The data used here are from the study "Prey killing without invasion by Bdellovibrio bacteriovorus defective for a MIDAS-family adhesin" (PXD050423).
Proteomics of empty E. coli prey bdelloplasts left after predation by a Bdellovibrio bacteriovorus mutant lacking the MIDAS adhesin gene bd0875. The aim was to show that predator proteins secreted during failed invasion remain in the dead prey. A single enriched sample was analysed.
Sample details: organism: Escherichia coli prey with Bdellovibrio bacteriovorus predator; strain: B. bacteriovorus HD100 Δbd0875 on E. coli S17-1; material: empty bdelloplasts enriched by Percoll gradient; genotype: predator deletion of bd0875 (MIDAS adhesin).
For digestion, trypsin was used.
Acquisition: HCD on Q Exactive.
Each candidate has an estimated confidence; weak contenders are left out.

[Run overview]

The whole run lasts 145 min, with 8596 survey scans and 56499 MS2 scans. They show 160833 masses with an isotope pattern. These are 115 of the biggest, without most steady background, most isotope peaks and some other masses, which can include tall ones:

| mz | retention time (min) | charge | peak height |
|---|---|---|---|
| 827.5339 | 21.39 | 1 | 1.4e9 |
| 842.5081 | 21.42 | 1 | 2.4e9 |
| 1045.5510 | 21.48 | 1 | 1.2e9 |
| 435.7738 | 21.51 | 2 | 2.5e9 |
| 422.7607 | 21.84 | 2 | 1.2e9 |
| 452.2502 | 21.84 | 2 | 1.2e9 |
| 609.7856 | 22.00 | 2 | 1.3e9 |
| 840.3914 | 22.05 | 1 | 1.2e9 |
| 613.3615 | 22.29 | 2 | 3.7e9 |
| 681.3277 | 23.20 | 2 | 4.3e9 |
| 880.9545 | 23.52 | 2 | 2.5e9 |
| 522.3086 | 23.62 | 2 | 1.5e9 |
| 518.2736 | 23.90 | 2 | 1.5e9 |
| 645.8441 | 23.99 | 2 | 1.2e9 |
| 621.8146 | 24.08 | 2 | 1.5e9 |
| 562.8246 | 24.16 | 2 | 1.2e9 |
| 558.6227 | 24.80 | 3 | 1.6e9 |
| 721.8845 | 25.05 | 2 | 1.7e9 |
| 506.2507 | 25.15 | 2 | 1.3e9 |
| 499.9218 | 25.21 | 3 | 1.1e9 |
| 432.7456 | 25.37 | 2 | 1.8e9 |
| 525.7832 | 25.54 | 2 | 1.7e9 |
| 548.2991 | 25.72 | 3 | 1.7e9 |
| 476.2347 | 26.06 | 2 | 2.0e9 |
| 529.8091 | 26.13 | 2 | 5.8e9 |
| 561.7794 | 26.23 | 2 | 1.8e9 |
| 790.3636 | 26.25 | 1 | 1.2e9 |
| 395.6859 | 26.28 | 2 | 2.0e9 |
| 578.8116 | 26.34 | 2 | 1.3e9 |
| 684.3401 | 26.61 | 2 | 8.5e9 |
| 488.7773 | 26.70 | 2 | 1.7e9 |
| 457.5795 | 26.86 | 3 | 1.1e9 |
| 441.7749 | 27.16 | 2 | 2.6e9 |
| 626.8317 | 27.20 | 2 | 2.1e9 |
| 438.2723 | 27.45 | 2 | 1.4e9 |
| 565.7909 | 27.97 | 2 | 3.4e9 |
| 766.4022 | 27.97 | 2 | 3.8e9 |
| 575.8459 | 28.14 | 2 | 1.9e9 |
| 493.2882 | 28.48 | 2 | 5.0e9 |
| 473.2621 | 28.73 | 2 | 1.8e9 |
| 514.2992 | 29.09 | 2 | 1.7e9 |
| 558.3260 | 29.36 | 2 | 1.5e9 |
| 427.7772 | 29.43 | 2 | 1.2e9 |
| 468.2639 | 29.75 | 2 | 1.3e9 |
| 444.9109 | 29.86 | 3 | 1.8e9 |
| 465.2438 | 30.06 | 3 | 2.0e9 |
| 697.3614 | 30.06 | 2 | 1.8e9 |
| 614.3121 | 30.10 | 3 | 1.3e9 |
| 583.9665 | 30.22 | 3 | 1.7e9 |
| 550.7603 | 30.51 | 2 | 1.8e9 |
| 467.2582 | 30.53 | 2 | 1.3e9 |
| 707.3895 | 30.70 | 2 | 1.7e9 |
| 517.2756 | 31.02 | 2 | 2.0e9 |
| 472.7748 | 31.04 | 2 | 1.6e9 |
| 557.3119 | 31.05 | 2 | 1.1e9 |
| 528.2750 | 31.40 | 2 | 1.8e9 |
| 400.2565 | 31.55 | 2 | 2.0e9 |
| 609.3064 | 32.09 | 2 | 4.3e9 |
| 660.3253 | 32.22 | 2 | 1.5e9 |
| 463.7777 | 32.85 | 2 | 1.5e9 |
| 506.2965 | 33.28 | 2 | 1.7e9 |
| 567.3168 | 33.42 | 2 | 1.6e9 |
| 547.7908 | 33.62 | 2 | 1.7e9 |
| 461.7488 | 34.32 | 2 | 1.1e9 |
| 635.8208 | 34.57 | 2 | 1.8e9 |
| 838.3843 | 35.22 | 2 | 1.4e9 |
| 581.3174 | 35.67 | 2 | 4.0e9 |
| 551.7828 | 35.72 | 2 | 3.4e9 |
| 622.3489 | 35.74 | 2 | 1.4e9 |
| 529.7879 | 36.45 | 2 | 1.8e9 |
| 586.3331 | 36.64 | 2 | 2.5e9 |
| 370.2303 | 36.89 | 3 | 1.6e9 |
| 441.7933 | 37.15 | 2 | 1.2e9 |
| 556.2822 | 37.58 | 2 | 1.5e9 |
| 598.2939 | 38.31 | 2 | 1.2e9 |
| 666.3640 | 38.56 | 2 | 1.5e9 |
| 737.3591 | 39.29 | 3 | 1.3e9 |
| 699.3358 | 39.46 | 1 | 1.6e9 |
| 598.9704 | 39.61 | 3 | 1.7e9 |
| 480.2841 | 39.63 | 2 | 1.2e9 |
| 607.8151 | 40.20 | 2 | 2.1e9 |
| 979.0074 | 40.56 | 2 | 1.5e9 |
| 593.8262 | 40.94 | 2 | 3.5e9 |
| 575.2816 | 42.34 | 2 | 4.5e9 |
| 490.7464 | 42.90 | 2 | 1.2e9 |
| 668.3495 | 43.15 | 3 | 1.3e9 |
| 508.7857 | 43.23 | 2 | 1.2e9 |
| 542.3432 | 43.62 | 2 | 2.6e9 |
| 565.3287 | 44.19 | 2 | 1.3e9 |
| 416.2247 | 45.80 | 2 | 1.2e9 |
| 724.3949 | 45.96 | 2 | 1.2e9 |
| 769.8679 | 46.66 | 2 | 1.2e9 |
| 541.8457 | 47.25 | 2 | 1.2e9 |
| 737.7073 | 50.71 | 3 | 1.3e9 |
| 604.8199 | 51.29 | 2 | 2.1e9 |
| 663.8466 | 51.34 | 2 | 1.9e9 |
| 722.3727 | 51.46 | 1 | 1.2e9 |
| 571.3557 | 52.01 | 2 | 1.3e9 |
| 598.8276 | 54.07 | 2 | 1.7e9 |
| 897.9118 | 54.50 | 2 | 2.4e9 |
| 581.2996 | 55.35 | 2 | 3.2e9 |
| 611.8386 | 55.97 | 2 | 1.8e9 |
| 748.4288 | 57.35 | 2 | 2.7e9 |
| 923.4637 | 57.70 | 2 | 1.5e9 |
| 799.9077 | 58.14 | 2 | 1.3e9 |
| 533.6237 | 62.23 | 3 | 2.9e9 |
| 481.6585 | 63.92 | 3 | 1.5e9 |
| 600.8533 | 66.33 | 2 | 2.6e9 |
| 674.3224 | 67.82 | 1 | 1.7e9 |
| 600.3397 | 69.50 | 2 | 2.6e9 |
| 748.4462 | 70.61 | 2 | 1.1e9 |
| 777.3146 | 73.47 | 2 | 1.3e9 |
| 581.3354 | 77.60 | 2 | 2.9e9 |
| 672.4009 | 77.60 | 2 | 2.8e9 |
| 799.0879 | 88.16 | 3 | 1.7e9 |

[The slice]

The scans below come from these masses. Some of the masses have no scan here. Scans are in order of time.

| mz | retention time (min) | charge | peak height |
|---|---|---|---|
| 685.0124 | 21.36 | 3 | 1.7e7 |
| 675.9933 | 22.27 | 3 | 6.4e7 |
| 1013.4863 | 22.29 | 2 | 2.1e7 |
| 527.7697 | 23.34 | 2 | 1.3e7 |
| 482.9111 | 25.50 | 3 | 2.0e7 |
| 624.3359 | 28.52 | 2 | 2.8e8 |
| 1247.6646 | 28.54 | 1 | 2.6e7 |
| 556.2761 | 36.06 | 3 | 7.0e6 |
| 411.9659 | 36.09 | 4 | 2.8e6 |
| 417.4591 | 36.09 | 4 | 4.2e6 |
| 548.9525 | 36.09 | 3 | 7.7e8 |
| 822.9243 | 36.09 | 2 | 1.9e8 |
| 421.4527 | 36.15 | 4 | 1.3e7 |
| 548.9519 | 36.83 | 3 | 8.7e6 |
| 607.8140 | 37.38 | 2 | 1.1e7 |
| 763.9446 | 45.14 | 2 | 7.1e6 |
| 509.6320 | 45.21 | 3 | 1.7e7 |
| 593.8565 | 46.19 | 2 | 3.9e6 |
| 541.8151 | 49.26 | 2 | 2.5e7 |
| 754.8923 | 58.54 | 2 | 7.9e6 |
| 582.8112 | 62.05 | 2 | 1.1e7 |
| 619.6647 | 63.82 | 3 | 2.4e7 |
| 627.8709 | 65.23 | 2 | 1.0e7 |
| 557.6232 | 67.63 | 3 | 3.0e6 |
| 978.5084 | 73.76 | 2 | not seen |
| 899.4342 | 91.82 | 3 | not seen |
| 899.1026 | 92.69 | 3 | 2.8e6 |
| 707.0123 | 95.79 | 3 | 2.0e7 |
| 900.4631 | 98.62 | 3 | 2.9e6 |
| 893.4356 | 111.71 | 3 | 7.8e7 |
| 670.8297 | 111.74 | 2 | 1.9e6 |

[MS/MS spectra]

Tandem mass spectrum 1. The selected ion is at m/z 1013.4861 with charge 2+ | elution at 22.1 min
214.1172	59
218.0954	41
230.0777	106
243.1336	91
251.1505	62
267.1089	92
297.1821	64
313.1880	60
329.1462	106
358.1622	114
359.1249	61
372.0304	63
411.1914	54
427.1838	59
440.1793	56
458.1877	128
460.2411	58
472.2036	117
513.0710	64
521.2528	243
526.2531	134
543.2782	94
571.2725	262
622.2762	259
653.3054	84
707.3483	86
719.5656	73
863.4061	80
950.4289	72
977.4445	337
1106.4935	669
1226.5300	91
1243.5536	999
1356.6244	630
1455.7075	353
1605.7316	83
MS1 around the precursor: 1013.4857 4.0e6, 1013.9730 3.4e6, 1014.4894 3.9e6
Peptide candidates:
* IEDNVVIHENNVENMTR [99%]
Peak annotations:
214.1172,int(NV)
230.0777,int(DN)
243.1336,b2
251.1505,int(IH)
267.1089,int(HE)
313.1880,int(NVV)
329.1462,int(DNV)
358.1622,b3
458.1877,int(EDNV)
472.2036,b4
521.2528,y4
543.2782,a5
571.2725,b5
622.2762,y10^2+
653.3054,b6-17
863.4061,y7
977.4445,y8
1106.4935,y9
1226.5300,y10-17
1243.5536,y10
1356.6244,y11
1455.7075,y12

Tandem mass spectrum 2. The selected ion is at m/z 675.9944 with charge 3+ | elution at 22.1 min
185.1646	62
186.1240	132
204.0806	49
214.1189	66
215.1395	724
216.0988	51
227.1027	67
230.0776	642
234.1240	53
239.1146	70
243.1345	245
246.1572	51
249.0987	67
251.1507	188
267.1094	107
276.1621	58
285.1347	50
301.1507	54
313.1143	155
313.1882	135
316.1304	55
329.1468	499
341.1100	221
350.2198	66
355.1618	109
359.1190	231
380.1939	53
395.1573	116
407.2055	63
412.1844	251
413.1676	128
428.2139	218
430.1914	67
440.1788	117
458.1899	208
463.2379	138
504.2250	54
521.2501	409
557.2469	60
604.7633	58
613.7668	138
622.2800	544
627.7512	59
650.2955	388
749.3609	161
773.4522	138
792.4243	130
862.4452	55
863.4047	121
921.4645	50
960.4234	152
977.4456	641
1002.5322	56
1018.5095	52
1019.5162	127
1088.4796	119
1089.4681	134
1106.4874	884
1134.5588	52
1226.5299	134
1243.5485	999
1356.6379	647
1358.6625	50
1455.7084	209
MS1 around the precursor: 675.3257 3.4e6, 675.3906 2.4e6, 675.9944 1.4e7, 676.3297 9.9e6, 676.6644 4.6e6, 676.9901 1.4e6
Same neutral mass as scan 1, at another charge and at about the same time. Recurring here: that scan's y4, y7, y8, y9, y10, y10^2+, y11 and y12.
Peptide candidates:
* IEDNVVIHENNVENMTR [99%]
Peak annotations:
186.1240,int(NV-28)
214.1189,int(NV)
215.1395,a2
230.0776,int(DN)
239.1146,int(HE-28)
243.1345,b2
249.0987,int(HE-18)
251.1507,int(IH)
267.1094,int(HE)
276.1621,y2
313.1882,int(NVV)
329.1468,int(DNV)
341.1100,int(EDN-18)
350.2198,int(VIH)
359.1190,int(EDN)
380.1939,int(IHE)
407.2055,y3
428.2139,int(DNVV)
458.1899,int(EDNV)
504.2250,y4-17
521.2501,y4
613.7668,y10-17^2+
622.2800,y10^2+
650.2955,y5
749.3609,y6
863.4047,y7
960.4234,y8-17
977.4456,y8
1088.4796,y9-18
1089.4681,y9-17
1106.4874,y9
1226.5299,y10-17
1243.5485,y10
1356.6379,y11
1358.6625,b12-18
1455.7084,y12

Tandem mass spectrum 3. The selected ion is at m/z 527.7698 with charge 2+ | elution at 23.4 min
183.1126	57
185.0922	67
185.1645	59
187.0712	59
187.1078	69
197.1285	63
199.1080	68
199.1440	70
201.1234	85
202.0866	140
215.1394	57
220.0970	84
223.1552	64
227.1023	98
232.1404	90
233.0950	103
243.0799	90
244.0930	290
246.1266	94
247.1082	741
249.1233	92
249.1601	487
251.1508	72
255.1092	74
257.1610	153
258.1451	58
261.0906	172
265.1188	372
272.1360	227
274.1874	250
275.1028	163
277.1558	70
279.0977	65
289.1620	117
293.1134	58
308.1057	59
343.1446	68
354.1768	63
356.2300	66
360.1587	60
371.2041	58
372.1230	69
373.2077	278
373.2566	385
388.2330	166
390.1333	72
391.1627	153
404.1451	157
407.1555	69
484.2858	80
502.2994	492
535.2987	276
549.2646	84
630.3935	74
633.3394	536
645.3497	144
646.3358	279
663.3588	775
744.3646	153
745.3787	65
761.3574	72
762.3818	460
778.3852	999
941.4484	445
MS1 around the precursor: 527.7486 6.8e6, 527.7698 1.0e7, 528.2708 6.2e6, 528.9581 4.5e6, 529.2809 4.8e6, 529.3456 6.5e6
Peptide candidates:
* IYDQFVNR [99%]
Peak annotations:
249.1601,a2
272.1360,y2-17
277.1558,b2
289.1620,y2
371.2041,y3-17
388.2330,y3
391.1627,int(DQF)
407.1555,int(YDQ)
535.2987,y4
646.3358,y5-17
663.3588,y5
761.3574,y6-17
778.3852,y6
941.4484,y7

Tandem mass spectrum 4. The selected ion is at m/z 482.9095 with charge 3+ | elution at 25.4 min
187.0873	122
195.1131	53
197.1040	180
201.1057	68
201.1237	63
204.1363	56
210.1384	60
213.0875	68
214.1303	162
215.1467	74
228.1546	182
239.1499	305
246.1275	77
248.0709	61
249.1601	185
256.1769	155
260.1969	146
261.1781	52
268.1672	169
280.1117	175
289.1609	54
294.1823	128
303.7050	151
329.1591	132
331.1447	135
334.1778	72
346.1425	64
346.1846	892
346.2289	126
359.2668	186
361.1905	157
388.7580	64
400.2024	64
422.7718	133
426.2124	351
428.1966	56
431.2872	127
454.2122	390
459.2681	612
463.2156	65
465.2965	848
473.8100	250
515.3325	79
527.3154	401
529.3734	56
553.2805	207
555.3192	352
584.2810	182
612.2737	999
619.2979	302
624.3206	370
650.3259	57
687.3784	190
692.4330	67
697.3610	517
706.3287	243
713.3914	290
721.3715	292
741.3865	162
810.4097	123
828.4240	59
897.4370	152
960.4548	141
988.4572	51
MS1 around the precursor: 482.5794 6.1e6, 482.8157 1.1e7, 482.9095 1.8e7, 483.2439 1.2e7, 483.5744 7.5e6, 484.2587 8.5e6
Peptide candidates:
* VRPMAWSC[Carbamidomethyl]LGGGR [99%]
Peak annotations:
214.1303,y2-18
239.1499,b2-17
256.1769,b2
289.1609,y3
329.1591,y4-17
331.1447,int(C[Carbamidomethyl]LG)
346.1846,y4
459.2681,y5
619.2979,y6
706.3287,y7
713.3914,a6
741.3865,b6
810.4097,b7-18
828.4240,b7
960.4548,a8
988.4572,b8

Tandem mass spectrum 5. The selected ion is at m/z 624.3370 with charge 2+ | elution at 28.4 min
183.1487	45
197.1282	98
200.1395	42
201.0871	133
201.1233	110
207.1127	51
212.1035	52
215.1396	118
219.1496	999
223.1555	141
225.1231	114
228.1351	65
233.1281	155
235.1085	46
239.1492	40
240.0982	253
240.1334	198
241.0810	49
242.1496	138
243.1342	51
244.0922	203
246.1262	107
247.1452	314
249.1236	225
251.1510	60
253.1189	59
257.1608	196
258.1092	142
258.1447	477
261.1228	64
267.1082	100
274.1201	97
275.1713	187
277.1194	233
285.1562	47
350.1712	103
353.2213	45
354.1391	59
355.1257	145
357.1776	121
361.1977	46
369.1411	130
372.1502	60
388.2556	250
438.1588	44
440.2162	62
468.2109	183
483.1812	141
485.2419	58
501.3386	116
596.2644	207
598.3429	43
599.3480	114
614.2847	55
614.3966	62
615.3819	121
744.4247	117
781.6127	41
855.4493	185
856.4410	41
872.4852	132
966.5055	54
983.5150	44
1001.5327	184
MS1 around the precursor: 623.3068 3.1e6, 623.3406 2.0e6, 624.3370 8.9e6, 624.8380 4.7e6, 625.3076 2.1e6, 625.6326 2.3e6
Peptide candidates:
* VFEQENLLQK [99%]
Peak annotations:
219.1496,a2
247.1452,b2
257.1608,y2-18
258.1447,y2-17
275.1713,y2
354.1391,int(QEN-18)
357.1776,int(ENL)
372.1502,int(QEN)
388.2556,y3
501.3386,y4
615.3819,y5
744.4247,y6
855.4493,y7-17
872.4852,y7
983.5150,y8-18
1001.5327,y8

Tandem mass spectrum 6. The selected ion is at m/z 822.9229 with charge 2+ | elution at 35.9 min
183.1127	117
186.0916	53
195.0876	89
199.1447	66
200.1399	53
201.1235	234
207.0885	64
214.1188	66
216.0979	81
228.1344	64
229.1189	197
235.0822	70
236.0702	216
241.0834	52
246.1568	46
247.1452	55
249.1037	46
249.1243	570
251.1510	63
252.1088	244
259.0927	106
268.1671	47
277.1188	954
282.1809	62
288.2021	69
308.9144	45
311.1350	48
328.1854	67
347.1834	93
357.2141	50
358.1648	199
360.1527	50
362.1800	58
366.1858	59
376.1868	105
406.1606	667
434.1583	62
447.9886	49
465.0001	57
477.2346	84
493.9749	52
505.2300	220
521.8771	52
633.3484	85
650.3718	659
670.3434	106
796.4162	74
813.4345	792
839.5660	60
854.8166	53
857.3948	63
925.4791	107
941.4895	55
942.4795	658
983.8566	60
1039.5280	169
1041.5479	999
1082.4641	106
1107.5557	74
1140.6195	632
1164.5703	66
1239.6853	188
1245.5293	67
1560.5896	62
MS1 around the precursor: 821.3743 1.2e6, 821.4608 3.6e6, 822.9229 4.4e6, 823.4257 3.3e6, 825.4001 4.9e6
Peptide candidates:
* FEEVVVEYPIGHAR [99%]
Peak annotations:
195.0876,int(GH)
199.1447,int(VV)
201.1235,int(EV-28)
229.1189,int(EV)
241.0834,int(EE-18)
246.1568,y2
249.1243,a2
259.0927,int(EE)
268.1671,int(PIG)
277.1188,b2
328.1854,int(EVV)
366.1858,y3-17
406.1606,b3
477.2346,a4
505.2300,b4
633.3484,y6-17
650.3718,y6
796.4162,y7-17
813.4345,y7
942.4795,y8
1041.5479,y9
1140.6195,y10
1239.6853,y11

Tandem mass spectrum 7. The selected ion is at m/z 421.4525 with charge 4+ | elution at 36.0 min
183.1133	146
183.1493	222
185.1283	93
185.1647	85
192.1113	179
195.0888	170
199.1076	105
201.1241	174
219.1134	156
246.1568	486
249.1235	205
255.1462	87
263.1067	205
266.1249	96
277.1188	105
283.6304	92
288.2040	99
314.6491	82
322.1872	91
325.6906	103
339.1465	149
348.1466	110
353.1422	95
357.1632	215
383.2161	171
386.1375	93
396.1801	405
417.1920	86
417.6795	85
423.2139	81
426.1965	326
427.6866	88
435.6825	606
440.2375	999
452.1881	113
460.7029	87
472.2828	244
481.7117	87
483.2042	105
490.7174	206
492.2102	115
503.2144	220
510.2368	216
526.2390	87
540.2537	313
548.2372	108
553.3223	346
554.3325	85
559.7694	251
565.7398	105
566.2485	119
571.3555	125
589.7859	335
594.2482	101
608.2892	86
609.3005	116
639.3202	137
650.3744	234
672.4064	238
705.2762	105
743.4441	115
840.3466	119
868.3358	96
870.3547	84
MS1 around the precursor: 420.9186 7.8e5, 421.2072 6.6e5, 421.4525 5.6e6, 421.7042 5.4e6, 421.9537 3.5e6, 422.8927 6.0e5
Compared with scan 6, the neutral mass is about 37.95 Da heavier. Shared peaks include scan 6's b2, y2 and y6.
Peptide candidates:
* FEEVVVEYPIGHAR + a calcium ion in place of two protons (+37.947 Da) (site open) [90%]
Peak annotations:
192.1113,y3^2+
246.1568,y2
249.1235,a2
266.1249,int(GHA)
277.1188,b2
325.6906,y6^2+
383.2161,y3
417.1920,prec-17^4+
423.2139,y4-17
440.2375,y4
481.7117,y8-18^2+
490.7174,y8^2+
540.2537,y9^2+
553.3223,y5
589.7859,y10^2+
639.3202,y11^2+
650.3744,y6
870.3547,b7

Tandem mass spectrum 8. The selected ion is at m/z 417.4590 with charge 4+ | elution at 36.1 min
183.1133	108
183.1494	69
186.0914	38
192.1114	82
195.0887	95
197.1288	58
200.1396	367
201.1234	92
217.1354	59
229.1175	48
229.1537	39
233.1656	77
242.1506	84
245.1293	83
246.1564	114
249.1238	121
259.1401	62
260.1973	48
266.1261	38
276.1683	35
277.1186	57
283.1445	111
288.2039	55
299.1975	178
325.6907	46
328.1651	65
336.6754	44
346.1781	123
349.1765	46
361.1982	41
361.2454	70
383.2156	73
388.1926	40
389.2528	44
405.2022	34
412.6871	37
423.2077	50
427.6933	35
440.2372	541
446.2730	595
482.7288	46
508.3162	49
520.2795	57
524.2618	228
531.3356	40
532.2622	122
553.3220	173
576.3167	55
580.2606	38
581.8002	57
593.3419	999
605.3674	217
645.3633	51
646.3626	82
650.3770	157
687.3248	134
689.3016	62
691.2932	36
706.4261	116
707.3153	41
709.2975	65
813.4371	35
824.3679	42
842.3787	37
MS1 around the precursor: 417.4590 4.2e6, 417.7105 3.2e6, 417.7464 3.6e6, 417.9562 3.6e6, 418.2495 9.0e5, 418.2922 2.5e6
Compared with scan 6, the neutral mass is about 21.98 Da heavier. Shared peaks include scan 6's b2, y2, y6 and y7.
Peptide candidates:
* FEEVVVEYPIGHAR plus a sodium ion in place of a proton (+21.982 Da), site not determined [90%]
Peak annotations:
192.1114,y3^2+
246.1564,y2
249.1238,a2
266.1261,int(GHA)
277.1186,b2
325.6907,y6^2+
383.2156,y3
423.2077,y4-17
440.2372,y4
553.3220,y5
581.8002,y10^2+
650.3770,y6
813.4371,y7

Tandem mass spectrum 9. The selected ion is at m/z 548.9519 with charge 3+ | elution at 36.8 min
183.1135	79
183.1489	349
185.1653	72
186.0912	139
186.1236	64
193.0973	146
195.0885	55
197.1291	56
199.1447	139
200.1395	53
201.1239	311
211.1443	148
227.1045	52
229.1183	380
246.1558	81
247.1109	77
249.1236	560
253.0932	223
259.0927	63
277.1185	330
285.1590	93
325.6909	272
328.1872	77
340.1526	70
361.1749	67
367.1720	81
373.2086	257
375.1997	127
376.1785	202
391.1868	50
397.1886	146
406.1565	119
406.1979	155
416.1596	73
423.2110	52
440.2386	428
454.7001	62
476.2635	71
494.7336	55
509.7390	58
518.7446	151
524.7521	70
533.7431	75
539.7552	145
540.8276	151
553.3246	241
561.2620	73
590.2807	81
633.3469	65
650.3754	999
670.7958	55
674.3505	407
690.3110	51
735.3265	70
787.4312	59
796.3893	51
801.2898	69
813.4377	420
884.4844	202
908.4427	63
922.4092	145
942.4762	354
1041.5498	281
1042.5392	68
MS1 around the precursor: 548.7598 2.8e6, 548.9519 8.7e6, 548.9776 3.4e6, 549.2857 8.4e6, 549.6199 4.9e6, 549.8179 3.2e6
The same neutral mass as scan 6, at another charge. Recurring here: that scan's b2, b3, y2, y6, y7, y8 and y9.
Peptide candidates:
* FEEVVVEYPIGHAR [99%]
Peak annotations:
183.1489,int(PI-28)
195.0885,int(GH)
199.1447,int(VV)
201.1239,int(EV-28)
211.1443,int(PI)
229.1183,int(EV)
246.1558,y2
249.1236,a2
259.0927,int(EE)
277.1185,b2
325.6909,y6^2+
328.1872,int(EVV)
406.1565,b3
423.2110,y4-17
440.2386,y4
476.2635,int(PIGHA)
553.3246,y5
633.3469,y6-17
650.3754,y6
813.4377,y7
942.4762,y8
1041.5498,y9

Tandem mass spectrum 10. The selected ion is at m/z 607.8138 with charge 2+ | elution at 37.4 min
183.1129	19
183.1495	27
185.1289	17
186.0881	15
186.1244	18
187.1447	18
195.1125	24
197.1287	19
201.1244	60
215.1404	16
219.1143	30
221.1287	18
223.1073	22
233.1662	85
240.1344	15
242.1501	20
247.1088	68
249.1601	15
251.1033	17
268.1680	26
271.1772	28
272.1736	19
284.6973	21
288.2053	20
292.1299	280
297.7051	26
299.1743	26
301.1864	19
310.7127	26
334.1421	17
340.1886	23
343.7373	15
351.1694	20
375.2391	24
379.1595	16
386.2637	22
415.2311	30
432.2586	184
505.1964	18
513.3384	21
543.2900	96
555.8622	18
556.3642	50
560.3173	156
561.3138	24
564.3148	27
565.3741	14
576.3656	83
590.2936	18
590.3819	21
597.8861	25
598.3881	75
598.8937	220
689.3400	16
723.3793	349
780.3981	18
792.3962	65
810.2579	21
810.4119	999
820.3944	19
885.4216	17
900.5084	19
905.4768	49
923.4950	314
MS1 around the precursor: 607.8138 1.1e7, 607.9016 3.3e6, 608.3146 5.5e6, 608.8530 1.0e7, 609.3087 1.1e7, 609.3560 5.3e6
Peptide candidates:
* SGFLSYQGSLR [99%]
Peak annotations:
183.1129,int(LS-18)
186.0881,int(QG)
201.1244,int(LS)
223.1073,int(SY-28)
251.1033,int(SY)
271.1772,y2-17
288.2053,y2
292.1299,b3
375.2391,y3
379.1595,int(SYQ)
415.2311,y4-17
432.2586,y4
543.2900,y5-17
560.3173,y5
723.3793,y6
792.3962,y7-18
810.4119,y7
905.4768,y8-18
923.4950,y8

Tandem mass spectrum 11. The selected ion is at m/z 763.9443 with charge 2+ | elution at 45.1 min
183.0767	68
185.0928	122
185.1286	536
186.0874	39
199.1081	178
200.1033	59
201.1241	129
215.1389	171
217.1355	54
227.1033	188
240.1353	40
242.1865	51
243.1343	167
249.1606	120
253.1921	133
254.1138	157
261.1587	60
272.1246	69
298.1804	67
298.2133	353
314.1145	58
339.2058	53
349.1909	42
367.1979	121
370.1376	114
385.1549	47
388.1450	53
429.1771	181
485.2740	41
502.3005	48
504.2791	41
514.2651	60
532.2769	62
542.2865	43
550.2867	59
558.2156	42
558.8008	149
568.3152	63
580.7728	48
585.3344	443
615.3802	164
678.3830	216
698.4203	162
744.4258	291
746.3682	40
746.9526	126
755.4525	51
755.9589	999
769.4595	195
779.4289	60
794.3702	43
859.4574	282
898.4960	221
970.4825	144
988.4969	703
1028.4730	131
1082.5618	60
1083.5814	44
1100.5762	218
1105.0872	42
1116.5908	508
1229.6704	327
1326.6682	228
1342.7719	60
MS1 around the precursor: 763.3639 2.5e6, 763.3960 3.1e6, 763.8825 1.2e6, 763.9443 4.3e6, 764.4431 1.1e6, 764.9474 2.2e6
Peptide candidates:
* ALLLKEDEIVIDR [99%]
Peak annotations:
185.1286,b2
298.2133,b3
485.2740,y4-17
502.3005,y4
550.2867,y9-17^2+
558.8008,y9^2+
615.3802,y5
744.4258,y6
859.4574,y7
970.4825,y8-18
988.4969,y8
1116.5908,y9
1229.6704,y10
1342.7719,y11

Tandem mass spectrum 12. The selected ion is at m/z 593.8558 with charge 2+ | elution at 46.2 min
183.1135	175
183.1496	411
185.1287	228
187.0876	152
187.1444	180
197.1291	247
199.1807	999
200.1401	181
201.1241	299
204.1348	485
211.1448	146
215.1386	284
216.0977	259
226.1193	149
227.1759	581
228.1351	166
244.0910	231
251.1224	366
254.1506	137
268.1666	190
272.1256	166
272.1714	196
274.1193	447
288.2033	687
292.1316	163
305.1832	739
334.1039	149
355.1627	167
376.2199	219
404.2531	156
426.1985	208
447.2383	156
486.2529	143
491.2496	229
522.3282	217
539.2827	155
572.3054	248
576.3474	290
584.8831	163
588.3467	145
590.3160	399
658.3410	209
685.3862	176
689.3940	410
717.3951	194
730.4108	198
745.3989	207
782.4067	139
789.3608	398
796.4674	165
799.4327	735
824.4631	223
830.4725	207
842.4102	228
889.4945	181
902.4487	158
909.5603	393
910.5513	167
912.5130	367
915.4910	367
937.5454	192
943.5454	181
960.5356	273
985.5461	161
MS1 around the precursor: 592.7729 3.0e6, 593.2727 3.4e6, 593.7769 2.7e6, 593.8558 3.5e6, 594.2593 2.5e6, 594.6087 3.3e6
Peptide candidates:
* LLAAEITAVTGK [70%]
* other [30%]
Peak annotations:
199.1807,a2
204.1348,y2
227.1759,b2
305.1832,y3
404.2531,y4
889.4945,y9
960.5356,y10

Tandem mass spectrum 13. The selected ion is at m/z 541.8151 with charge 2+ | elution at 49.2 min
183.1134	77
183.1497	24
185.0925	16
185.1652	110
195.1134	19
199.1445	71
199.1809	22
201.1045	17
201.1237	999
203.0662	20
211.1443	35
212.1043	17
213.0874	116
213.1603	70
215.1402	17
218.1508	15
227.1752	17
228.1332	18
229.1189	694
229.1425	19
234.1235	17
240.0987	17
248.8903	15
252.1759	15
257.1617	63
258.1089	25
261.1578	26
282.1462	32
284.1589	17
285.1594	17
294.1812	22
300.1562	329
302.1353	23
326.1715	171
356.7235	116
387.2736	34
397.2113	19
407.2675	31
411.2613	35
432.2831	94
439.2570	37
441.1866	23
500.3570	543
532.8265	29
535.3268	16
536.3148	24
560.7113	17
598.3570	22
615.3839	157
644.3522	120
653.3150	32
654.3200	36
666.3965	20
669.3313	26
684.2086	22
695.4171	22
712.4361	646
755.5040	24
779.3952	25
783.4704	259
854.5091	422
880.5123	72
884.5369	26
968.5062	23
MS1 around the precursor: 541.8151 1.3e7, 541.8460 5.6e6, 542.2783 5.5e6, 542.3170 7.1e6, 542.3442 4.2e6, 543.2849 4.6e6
Peptide candidates:
* DLAAPDIIVR [99%]
Peak annotations:
185.0925,int(PD-28)
185.1652,int(IV-28)
199.1809,int(II-28)
201.1237,a2
213.0874,int(PD)
213.1603,int(IV)
227.1752,int(II)
229.1189,b2
257.1617,y2-17
282.1462,b3-18
300.1562,b3
326.1715,int(PDI)
356.7235,y6^2+
387.2736,y3
397.2113,int(APDI)
439.2570,int(PDII)
500.3570,y4
598.3570,y5-17
615.3839,y5
695.4171,y6-17
712.4361,y6
783.4704,y7
854.5091,y8

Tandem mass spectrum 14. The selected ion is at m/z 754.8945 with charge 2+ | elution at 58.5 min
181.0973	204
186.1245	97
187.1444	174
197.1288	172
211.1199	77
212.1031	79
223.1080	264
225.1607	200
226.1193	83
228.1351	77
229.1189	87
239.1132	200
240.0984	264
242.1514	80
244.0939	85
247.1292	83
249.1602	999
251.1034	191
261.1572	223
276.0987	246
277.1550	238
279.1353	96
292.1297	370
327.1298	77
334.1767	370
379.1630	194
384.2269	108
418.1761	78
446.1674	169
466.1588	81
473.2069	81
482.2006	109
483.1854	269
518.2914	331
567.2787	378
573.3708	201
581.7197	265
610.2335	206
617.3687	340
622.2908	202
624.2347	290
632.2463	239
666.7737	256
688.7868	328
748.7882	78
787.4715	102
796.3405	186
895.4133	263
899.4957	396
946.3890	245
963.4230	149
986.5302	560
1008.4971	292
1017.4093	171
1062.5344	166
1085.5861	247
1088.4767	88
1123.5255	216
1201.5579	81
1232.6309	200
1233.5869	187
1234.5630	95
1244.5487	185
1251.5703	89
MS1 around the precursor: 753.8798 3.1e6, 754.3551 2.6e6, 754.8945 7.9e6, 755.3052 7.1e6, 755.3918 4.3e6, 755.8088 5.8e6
Peptide candidates:
* YIGIDC[Carbamidomethyl]GIVGSLNK [99%]
Peak annotations:
249.1602,a2
261.1572,y2
277.1550,b2
334.1767,b3
518.2914,y5
617.3687,y6
787.4715,y8
1062.5344,y10
1232.6309,y12

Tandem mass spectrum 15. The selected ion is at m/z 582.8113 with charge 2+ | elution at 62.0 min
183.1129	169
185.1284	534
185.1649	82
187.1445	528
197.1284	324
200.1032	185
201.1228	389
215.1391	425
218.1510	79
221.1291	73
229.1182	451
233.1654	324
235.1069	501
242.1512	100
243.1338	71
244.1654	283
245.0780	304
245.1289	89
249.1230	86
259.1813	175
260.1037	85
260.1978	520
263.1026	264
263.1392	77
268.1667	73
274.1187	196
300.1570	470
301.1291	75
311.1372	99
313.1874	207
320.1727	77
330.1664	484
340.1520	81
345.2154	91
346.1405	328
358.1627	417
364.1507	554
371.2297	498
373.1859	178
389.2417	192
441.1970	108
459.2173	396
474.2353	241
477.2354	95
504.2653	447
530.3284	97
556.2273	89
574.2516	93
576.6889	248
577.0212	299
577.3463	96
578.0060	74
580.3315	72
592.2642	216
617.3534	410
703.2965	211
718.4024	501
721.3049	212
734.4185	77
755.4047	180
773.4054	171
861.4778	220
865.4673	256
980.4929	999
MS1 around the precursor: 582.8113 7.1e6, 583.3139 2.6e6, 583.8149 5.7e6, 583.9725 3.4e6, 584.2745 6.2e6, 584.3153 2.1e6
Peptide candidates:
* AIDFTLDEIK [99%]
Peak annotations:
185.1284,b2
260.1978,y2
300.1570,b3
330.1664,int(TLD)
340.1520,int(LDE-18)
346.1405,int(DFT-18)
358.1627,int(LDE)
364.1507,int(DFT)
371.2297,y3-18
389.2417,y3
477.2354,int(IDFT)
504.2653,y4
617.3534,y5
718.4024,y6
865.4673,y7
980.4929,y8

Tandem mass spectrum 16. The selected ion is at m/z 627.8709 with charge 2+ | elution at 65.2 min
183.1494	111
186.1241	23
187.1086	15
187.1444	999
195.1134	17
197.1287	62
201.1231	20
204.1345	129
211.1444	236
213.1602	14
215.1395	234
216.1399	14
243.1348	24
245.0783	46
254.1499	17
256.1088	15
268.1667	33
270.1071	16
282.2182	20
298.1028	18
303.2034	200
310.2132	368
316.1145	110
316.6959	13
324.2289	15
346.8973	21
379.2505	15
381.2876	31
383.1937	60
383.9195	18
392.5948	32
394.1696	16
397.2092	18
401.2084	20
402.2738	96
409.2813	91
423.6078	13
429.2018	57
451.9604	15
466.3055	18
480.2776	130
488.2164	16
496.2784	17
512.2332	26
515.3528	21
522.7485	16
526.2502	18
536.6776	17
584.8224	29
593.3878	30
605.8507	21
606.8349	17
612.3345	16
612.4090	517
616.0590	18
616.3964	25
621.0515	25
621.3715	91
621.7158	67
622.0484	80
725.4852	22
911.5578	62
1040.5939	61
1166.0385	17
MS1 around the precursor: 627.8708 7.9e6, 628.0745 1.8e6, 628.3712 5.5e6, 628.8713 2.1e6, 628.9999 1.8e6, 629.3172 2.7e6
Peptide candidates:
* TLEDAIPLVVGK [99%]
Peak annotations:
183.1494,int(IP-28)
186.1241,y2-18
187.1086,y2-17
187.1444,a2
197.1287,b2-18
204.1345,y2
211.1444,int(IP)
213.1602,int(LV)
215.1395,b2
243.1348,int(LE)
245.0783,int(ED)
298.1028,int(EDA-18)
303.2034,y3
310.2132,int(PLV)
316.1145,int(EDA)
324.2289,int(IPL)
397.2092,int(DAIP)
402.2738,y4
409.2813,int(PLVV)
429.2018,int(LEDA)
466.3055,int(PLVVG)
512.2332,b5-18
515.3528,y5
612.4090,y6
911.5578,y9
1040.5939,y10

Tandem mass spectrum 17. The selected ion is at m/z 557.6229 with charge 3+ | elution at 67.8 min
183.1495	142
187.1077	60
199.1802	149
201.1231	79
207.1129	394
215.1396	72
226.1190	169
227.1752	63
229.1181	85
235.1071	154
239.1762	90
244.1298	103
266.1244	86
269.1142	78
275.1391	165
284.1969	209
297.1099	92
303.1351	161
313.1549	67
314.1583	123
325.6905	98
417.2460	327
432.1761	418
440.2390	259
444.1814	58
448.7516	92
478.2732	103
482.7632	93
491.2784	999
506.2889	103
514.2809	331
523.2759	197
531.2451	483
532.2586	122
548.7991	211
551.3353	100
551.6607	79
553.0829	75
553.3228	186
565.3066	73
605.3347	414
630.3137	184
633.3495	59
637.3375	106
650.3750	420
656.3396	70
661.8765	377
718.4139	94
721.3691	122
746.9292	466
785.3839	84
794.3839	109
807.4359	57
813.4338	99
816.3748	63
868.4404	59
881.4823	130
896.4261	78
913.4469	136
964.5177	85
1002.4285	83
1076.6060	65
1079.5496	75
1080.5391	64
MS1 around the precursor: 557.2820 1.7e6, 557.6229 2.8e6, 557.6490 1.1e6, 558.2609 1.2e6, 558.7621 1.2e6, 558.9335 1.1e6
Relative to scan 9, the neutral mass is about 26.01 Da heavier. The peaks in common include scan 9's y4, y5, y6, y6^2+ and y7. Moved by the same mass: that scan's b2 to 303.1351, b3 to 432.1761.
Peptide candidates:
* [Delta:H(2)C(2)]-FEEVVVEYPIGHAR [90%]
Peak annotations:
266.1244,int(GHA)
275.1391,a2
303.1351,b2
325.6905,y6^2+
432.1761,b3
440.2390,y4
531.2451,b4
553.3228,y5
630.3137,b5
633.3495,y6-17
650.3750,y6
813.4338,y7

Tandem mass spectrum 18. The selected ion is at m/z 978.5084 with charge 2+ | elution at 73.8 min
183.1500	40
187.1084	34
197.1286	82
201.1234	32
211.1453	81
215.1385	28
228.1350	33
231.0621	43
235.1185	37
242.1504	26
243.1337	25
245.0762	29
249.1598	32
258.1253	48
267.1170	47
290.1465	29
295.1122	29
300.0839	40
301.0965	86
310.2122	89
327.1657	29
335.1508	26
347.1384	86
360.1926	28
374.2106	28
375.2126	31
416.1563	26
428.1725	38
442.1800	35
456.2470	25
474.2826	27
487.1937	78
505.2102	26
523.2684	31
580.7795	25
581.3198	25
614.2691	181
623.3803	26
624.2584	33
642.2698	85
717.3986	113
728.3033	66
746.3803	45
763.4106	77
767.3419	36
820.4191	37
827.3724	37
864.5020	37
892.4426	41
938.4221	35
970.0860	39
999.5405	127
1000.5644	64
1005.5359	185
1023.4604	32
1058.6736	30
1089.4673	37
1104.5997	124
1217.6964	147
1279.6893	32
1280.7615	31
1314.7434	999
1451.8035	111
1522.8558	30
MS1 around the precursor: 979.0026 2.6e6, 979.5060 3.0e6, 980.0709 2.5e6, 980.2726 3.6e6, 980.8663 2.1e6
Peptide candidates:
* SVC[Carbamidomethyl]SAHPLVIEAALAFDR [99%]
Peak annotations:
183.1500,int(PL-28)
187.1084,b2
211.1453,int(PL)
215.1385,int(IE-28)
235.1185,int(HP)
243.1337,int(IE)
290.1465,y2
310.2122,int(PLV)
347.1384,b3
416.1563,b4-18
487.1937,b5-18
505.2102,b5
614.2691,a6
623.3803,int(PLVIEA)
624.2584,b6-18
642.2698,b6
717.3986,y13-18^2+
746.3803,y7-17
763.4106,y7
892.4426,y8
1005.5359,y9
1104.5997,y10
1217.6964,y11
1314.7434,y12
1451.8035,y13
1522.8558,y14

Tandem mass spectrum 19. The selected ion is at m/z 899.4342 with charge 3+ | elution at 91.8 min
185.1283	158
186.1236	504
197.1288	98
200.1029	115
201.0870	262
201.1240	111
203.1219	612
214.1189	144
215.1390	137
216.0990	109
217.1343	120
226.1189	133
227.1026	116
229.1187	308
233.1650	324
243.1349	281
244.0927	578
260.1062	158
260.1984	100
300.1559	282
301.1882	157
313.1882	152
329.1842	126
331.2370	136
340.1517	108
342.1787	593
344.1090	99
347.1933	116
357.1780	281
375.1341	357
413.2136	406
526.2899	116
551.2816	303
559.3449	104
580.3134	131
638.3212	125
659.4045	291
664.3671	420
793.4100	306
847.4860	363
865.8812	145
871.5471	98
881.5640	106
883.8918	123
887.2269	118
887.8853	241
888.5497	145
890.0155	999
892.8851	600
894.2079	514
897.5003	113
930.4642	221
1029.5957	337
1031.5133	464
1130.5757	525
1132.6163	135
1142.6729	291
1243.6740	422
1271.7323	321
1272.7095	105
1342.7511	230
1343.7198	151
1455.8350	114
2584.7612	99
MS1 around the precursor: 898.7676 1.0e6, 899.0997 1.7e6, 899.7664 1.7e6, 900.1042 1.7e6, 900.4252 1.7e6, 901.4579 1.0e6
Peptide candidates:
* VMQDLAEEGM[Oxidation]TMVIVTHEIGFAEK picked at isotope +2 [35%]
* VMQDLAEEGMTM[Oxidation]VIVTHEIGFAEK picked at isotope +2 [35%]
* VM[Oxidation]QDLAEEGMTMVIVTHEIGFAEK picked at isotope +2 [15%]
Positional isomers that this scan does not fully resolve.
Peak annotations (best match):
203.1219,a2
300.1559,int(DLA)
329.1842,y3-18
347.1933,y3
357.1780,int(QDL)
375.1341,int(MQD)
551.2816,y5
664.3671,y6
793.4100,y7
930.4642,y8
1031.5133,y9
1130.5757,y10
1243.6740,y11
1342.7511,y12

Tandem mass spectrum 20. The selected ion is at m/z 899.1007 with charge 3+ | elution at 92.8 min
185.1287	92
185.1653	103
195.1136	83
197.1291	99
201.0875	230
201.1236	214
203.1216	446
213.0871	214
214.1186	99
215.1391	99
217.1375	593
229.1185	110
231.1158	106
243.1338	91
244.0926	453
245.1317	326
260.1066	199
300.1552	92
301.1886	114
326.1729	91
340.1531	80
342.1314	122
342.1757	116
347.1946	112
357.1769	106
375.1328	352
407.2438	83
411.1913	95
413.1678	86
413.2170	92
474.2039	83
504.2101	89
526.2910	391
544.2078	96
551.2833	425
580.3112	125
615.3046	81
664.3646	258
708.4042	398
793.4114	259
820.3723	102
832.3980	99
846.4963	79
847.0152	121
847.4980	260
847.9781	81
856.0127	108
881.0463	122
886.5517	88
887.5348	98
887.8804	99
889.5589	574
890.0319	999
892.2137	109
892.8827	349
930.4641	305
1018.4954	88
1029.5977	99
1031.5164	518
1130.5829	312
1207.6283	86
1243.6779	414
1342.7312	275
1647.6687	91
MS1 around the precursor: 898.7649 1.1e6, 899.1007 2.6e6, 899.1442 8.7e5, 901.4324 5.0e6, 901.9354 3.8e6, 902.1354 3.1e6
Peptide candidates:
* VMQDLAEEGM[Oxidation]TMVIVTHEIGFAEK picked at isotope +1 [45%]
* VMQDLAEEGMTM[Oxidation]VIVTHEIGFAEK picked at isotope +1 [45%]
Positional isomers that this scan does not fully resolve.
Peak annotations (best match):
203.1216,a2
231.1158,b2
300.1552,int(DLA)
347.1946,y3
357.1769,int(QDL)
375.1328,int(MQD)
474.2039,b4
551.2833,y5
664.3646,y6
793.4114,y7
930.4641,y8
1031.5164,y9
1130.5829,y10
1243.6779,y11
1342.7312,y12

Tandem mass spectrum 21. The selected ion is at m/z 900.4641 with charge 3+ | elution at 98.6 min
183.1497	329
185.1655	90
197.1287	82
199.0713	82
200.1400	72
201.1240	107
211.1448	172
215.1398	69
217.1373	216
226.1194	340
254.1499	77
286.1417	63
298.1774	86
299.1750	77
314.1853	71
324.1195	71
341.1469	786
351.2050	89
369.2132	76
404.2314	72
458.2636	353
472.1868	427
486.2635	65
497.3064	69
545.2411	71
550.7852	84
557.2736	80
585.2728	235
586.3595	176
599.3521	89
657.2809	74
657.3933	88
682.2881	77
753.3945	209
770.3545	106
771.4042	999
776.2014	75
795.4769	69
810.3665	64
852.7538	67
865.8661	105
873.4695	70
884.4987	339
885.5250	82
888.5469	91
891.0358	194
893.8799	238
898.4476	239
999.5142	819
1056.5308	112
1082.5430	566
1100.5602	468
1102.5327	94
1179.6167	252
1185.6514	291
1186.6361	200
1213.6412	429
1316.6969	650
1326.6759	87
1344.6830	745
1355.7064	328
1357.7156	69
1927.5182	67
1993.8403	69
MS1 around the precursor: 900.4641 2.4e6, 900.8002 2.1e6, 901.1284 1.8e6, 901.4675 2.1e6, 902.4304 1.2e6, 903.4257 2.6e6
Peptide candidates:
* ERLSLGDLDTLMPQDMINAKPISAA [90%]
Peak annotations:
183.1497,int(PI-28)
197.1287,int(TL-18)
200.1400,int(AK)
201.1240,int(LS)
211.1448,int(PI)
215.1398,int(TL)
226.1194,int(PQ)
286.1417,int(LGD)
298.1774,int(PIS)
299.1750,int(INA)
314.1853,int(NAK)
341.1469,int(PQD)
369.2132,int(PISA)
458.2636,y5
472.1868,int(MPQD)
486.2635,b4
550.7852,b10^2+
585.2728,int(PQDMI)
586.3595,y6
599.3521,b5
657.3933,y7
753.3945,b7-18
771.4042,b7
884.4987,b8
999.5142,b9
1082.5430,b10-18
1100.5602,b10
1185.6514,a11
1213.6412,b11
1316.6969,a12
1326.6759,b12-18
1344.6830,b12
1355.7064,y13

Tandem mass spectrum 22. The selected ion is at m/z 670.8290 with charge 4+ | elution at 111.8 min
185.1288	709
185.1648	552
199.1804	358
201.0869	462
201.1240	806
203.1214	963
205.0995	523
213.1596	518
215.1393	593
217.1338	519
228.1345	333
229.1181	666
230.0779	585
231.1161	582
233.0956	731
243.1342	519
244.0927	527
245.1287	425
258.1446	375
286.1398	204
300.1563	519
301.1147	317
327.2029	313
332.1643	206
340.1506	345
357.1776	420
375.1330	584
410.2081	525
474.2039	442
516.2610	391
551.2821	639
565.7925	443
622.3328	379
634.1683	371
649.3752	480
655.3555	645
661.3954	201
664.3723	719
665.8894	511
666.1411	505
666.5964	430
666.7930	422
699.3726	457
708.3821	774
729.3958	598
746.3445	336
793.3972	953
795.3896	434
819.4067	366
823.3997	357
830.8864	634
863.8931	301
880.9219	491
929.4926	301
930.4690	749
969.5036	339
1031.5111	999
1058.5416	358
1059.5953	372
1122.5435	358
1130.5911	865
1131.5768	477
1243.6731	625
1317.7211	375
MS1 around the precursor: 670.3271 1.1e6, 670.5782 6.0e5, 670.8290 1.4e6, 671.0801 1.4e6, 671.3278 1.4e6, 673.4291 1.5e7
Peptide candidates:
* VMQDLAEEGMTMVIVTHEIGFAEK picked at isotope +2 [90%]
Peak annotations:
203.1214,a2
231.1161,b2
258.1446,y2-18
300.1563,int(DLA)
332.1643,int(TMV)
357.1776,int(QDL)
375.1330,int(MQD)
474.2039,b4
516.2610,y9^2+
551.2821,y5
565.7925,y10^2+
622.3328,y11^2+
664.3723,y6
793.3972,y7
930.4690,y8
1031.5111,y9
1130.5911,y10
1243.6731,y11

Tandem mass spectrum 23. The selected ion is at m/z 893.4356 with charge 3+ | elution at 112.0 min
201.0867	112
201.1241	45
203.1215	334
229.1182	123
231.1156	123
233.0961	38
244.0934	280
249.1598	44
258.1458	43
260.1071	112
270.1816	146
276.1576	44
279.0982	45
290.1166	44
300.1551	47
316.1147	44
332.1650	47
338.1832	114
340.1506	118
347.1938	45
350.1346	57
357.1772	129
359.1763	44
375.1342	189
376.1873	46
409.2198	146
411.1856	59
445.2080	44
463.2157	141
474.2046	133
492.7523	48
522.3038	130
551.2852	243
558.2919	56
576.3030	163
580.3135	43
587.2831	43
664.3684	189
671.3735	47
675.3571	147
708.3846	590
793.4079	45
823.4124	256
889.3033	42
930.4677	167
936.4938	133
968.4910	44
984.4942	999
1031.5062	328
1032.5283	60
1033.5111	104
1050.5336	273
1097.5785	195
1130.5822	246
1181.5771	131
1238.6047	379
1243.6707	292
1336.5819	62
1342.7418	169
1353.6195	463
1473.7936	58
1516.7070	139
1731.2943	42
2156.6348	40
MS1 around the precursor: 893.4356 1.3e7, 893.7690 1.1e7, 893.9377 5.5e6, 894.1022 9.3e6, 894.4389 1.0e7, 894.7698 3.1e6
Peptide candidates:
* VMQDLAEEGMTMVIVTHEIGFAEK [99%]
Peak annotations:
203.1215,a2
231.1156,b2
258.1458,y2-18
276.1576,y2
290.1166,int(GMT)
300.1551,int(DLA)
316.1147,int(EEG)
332.1650,int(TMV)
338.1832,int(VTH)
347.1938,y3
357.1772,int(QDL)
359.1763,b3
375.1342,int(MQD)
474.2046,b4
551.2852,y5
587.2831,b5
664.3684,y6
793.4079,y7
930.4677,y8
1031.5062,y9
1130.5822,y10
1243.6707,y11
1336.5819,b12
1342.7418,y12
1473.7936,y13

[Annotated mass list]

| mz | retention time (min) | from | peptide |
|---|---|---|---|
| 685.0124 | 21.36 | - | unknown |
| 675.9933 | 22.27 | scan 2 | IEDNVVIHENNVENMTR |
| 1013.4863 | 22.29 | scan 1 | IEDNVVIHENNVENMTR |
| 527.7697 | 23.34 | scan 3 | IYDQFVNR |
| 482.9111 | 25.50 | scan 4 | VRPMAWSC[Carbamidomethyl]LGGGR |
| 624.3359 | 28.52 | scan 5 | VFEQENLLQK |
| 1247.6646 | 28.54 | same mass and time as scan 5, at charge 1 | VFEQENLLQK |
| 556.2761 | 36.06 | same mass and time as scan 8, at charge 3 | FEEVVVEYPIGHAR and a sodium ion in place of a proton (+21.982 Da), position not fixed by the fragments |
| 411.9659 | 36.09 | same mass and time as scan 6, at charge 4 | FEEVVVEYPIGHAR |
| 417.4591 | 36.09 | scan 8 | FEEVVVEYPIGHAR and a sodium ion in place of a proton (+21.982 Da), position not fixed by the fragments |
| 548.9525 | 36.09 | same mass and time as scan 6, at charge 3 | FEEVVVEYPIGHAR |
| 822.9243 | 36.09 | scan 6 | FEEVVVEYPIGHAR |
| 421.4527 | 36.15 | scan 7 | FEEVVVEYPIGHAR plus a calcium ion in place of two protons (+37.947 Da), site not determined |
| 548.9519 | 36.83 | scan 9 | FEEVVVEYPIGHAR |
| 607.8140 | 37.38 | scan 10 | SGFLSYQGSLR |
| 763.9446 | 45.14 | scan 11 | ALLLKEDEIVIDR |
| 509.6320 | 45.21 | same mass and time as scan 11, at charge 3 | ALLLKEDEIVIDR |
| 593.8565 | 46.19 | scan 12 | LLAAEITAVTGK (uncertain) |
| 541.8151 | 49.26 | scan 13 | DLAAPDIIVR |
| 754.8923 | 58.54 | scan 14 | YIGIDC[Carbamidomethyl]GIVGSLNK |
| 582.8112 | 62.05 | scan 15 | AIDFTLDEIK |
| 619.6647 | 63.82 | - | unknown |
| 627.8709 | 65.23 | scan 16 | TLEDAIPLVVGK |
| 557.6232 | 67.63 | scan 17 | [Delta:H(2)C(2)]-FEEVVVEYPIGHAR |
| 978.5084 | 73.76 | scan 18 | SVC[Carbamidomethyl]SAHPLVIEAALAFDR |
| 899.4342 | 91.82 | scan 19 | VMQDLAEEGM[Oxidation]TMVIVTHEIGFAEK picked at isotope +2 (site uncertain) |
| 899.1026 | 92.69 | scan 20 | VMQDLAEEGM[Oxidation]TMVIVTHEIGFAEK picked at isotope +1 (site uncertain) |
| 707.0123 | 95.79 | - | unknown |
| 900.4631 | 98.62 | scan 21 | ERLSLGDLDTLMPQDMINAKPISAA |
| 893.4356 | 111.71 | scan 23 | VMQDLAEEGMTMVIVTHEIGFAEK |
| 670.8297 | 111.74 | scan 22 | VMQDLAEEGMTMVIVTHEIGFAEK picked at isotope +2 |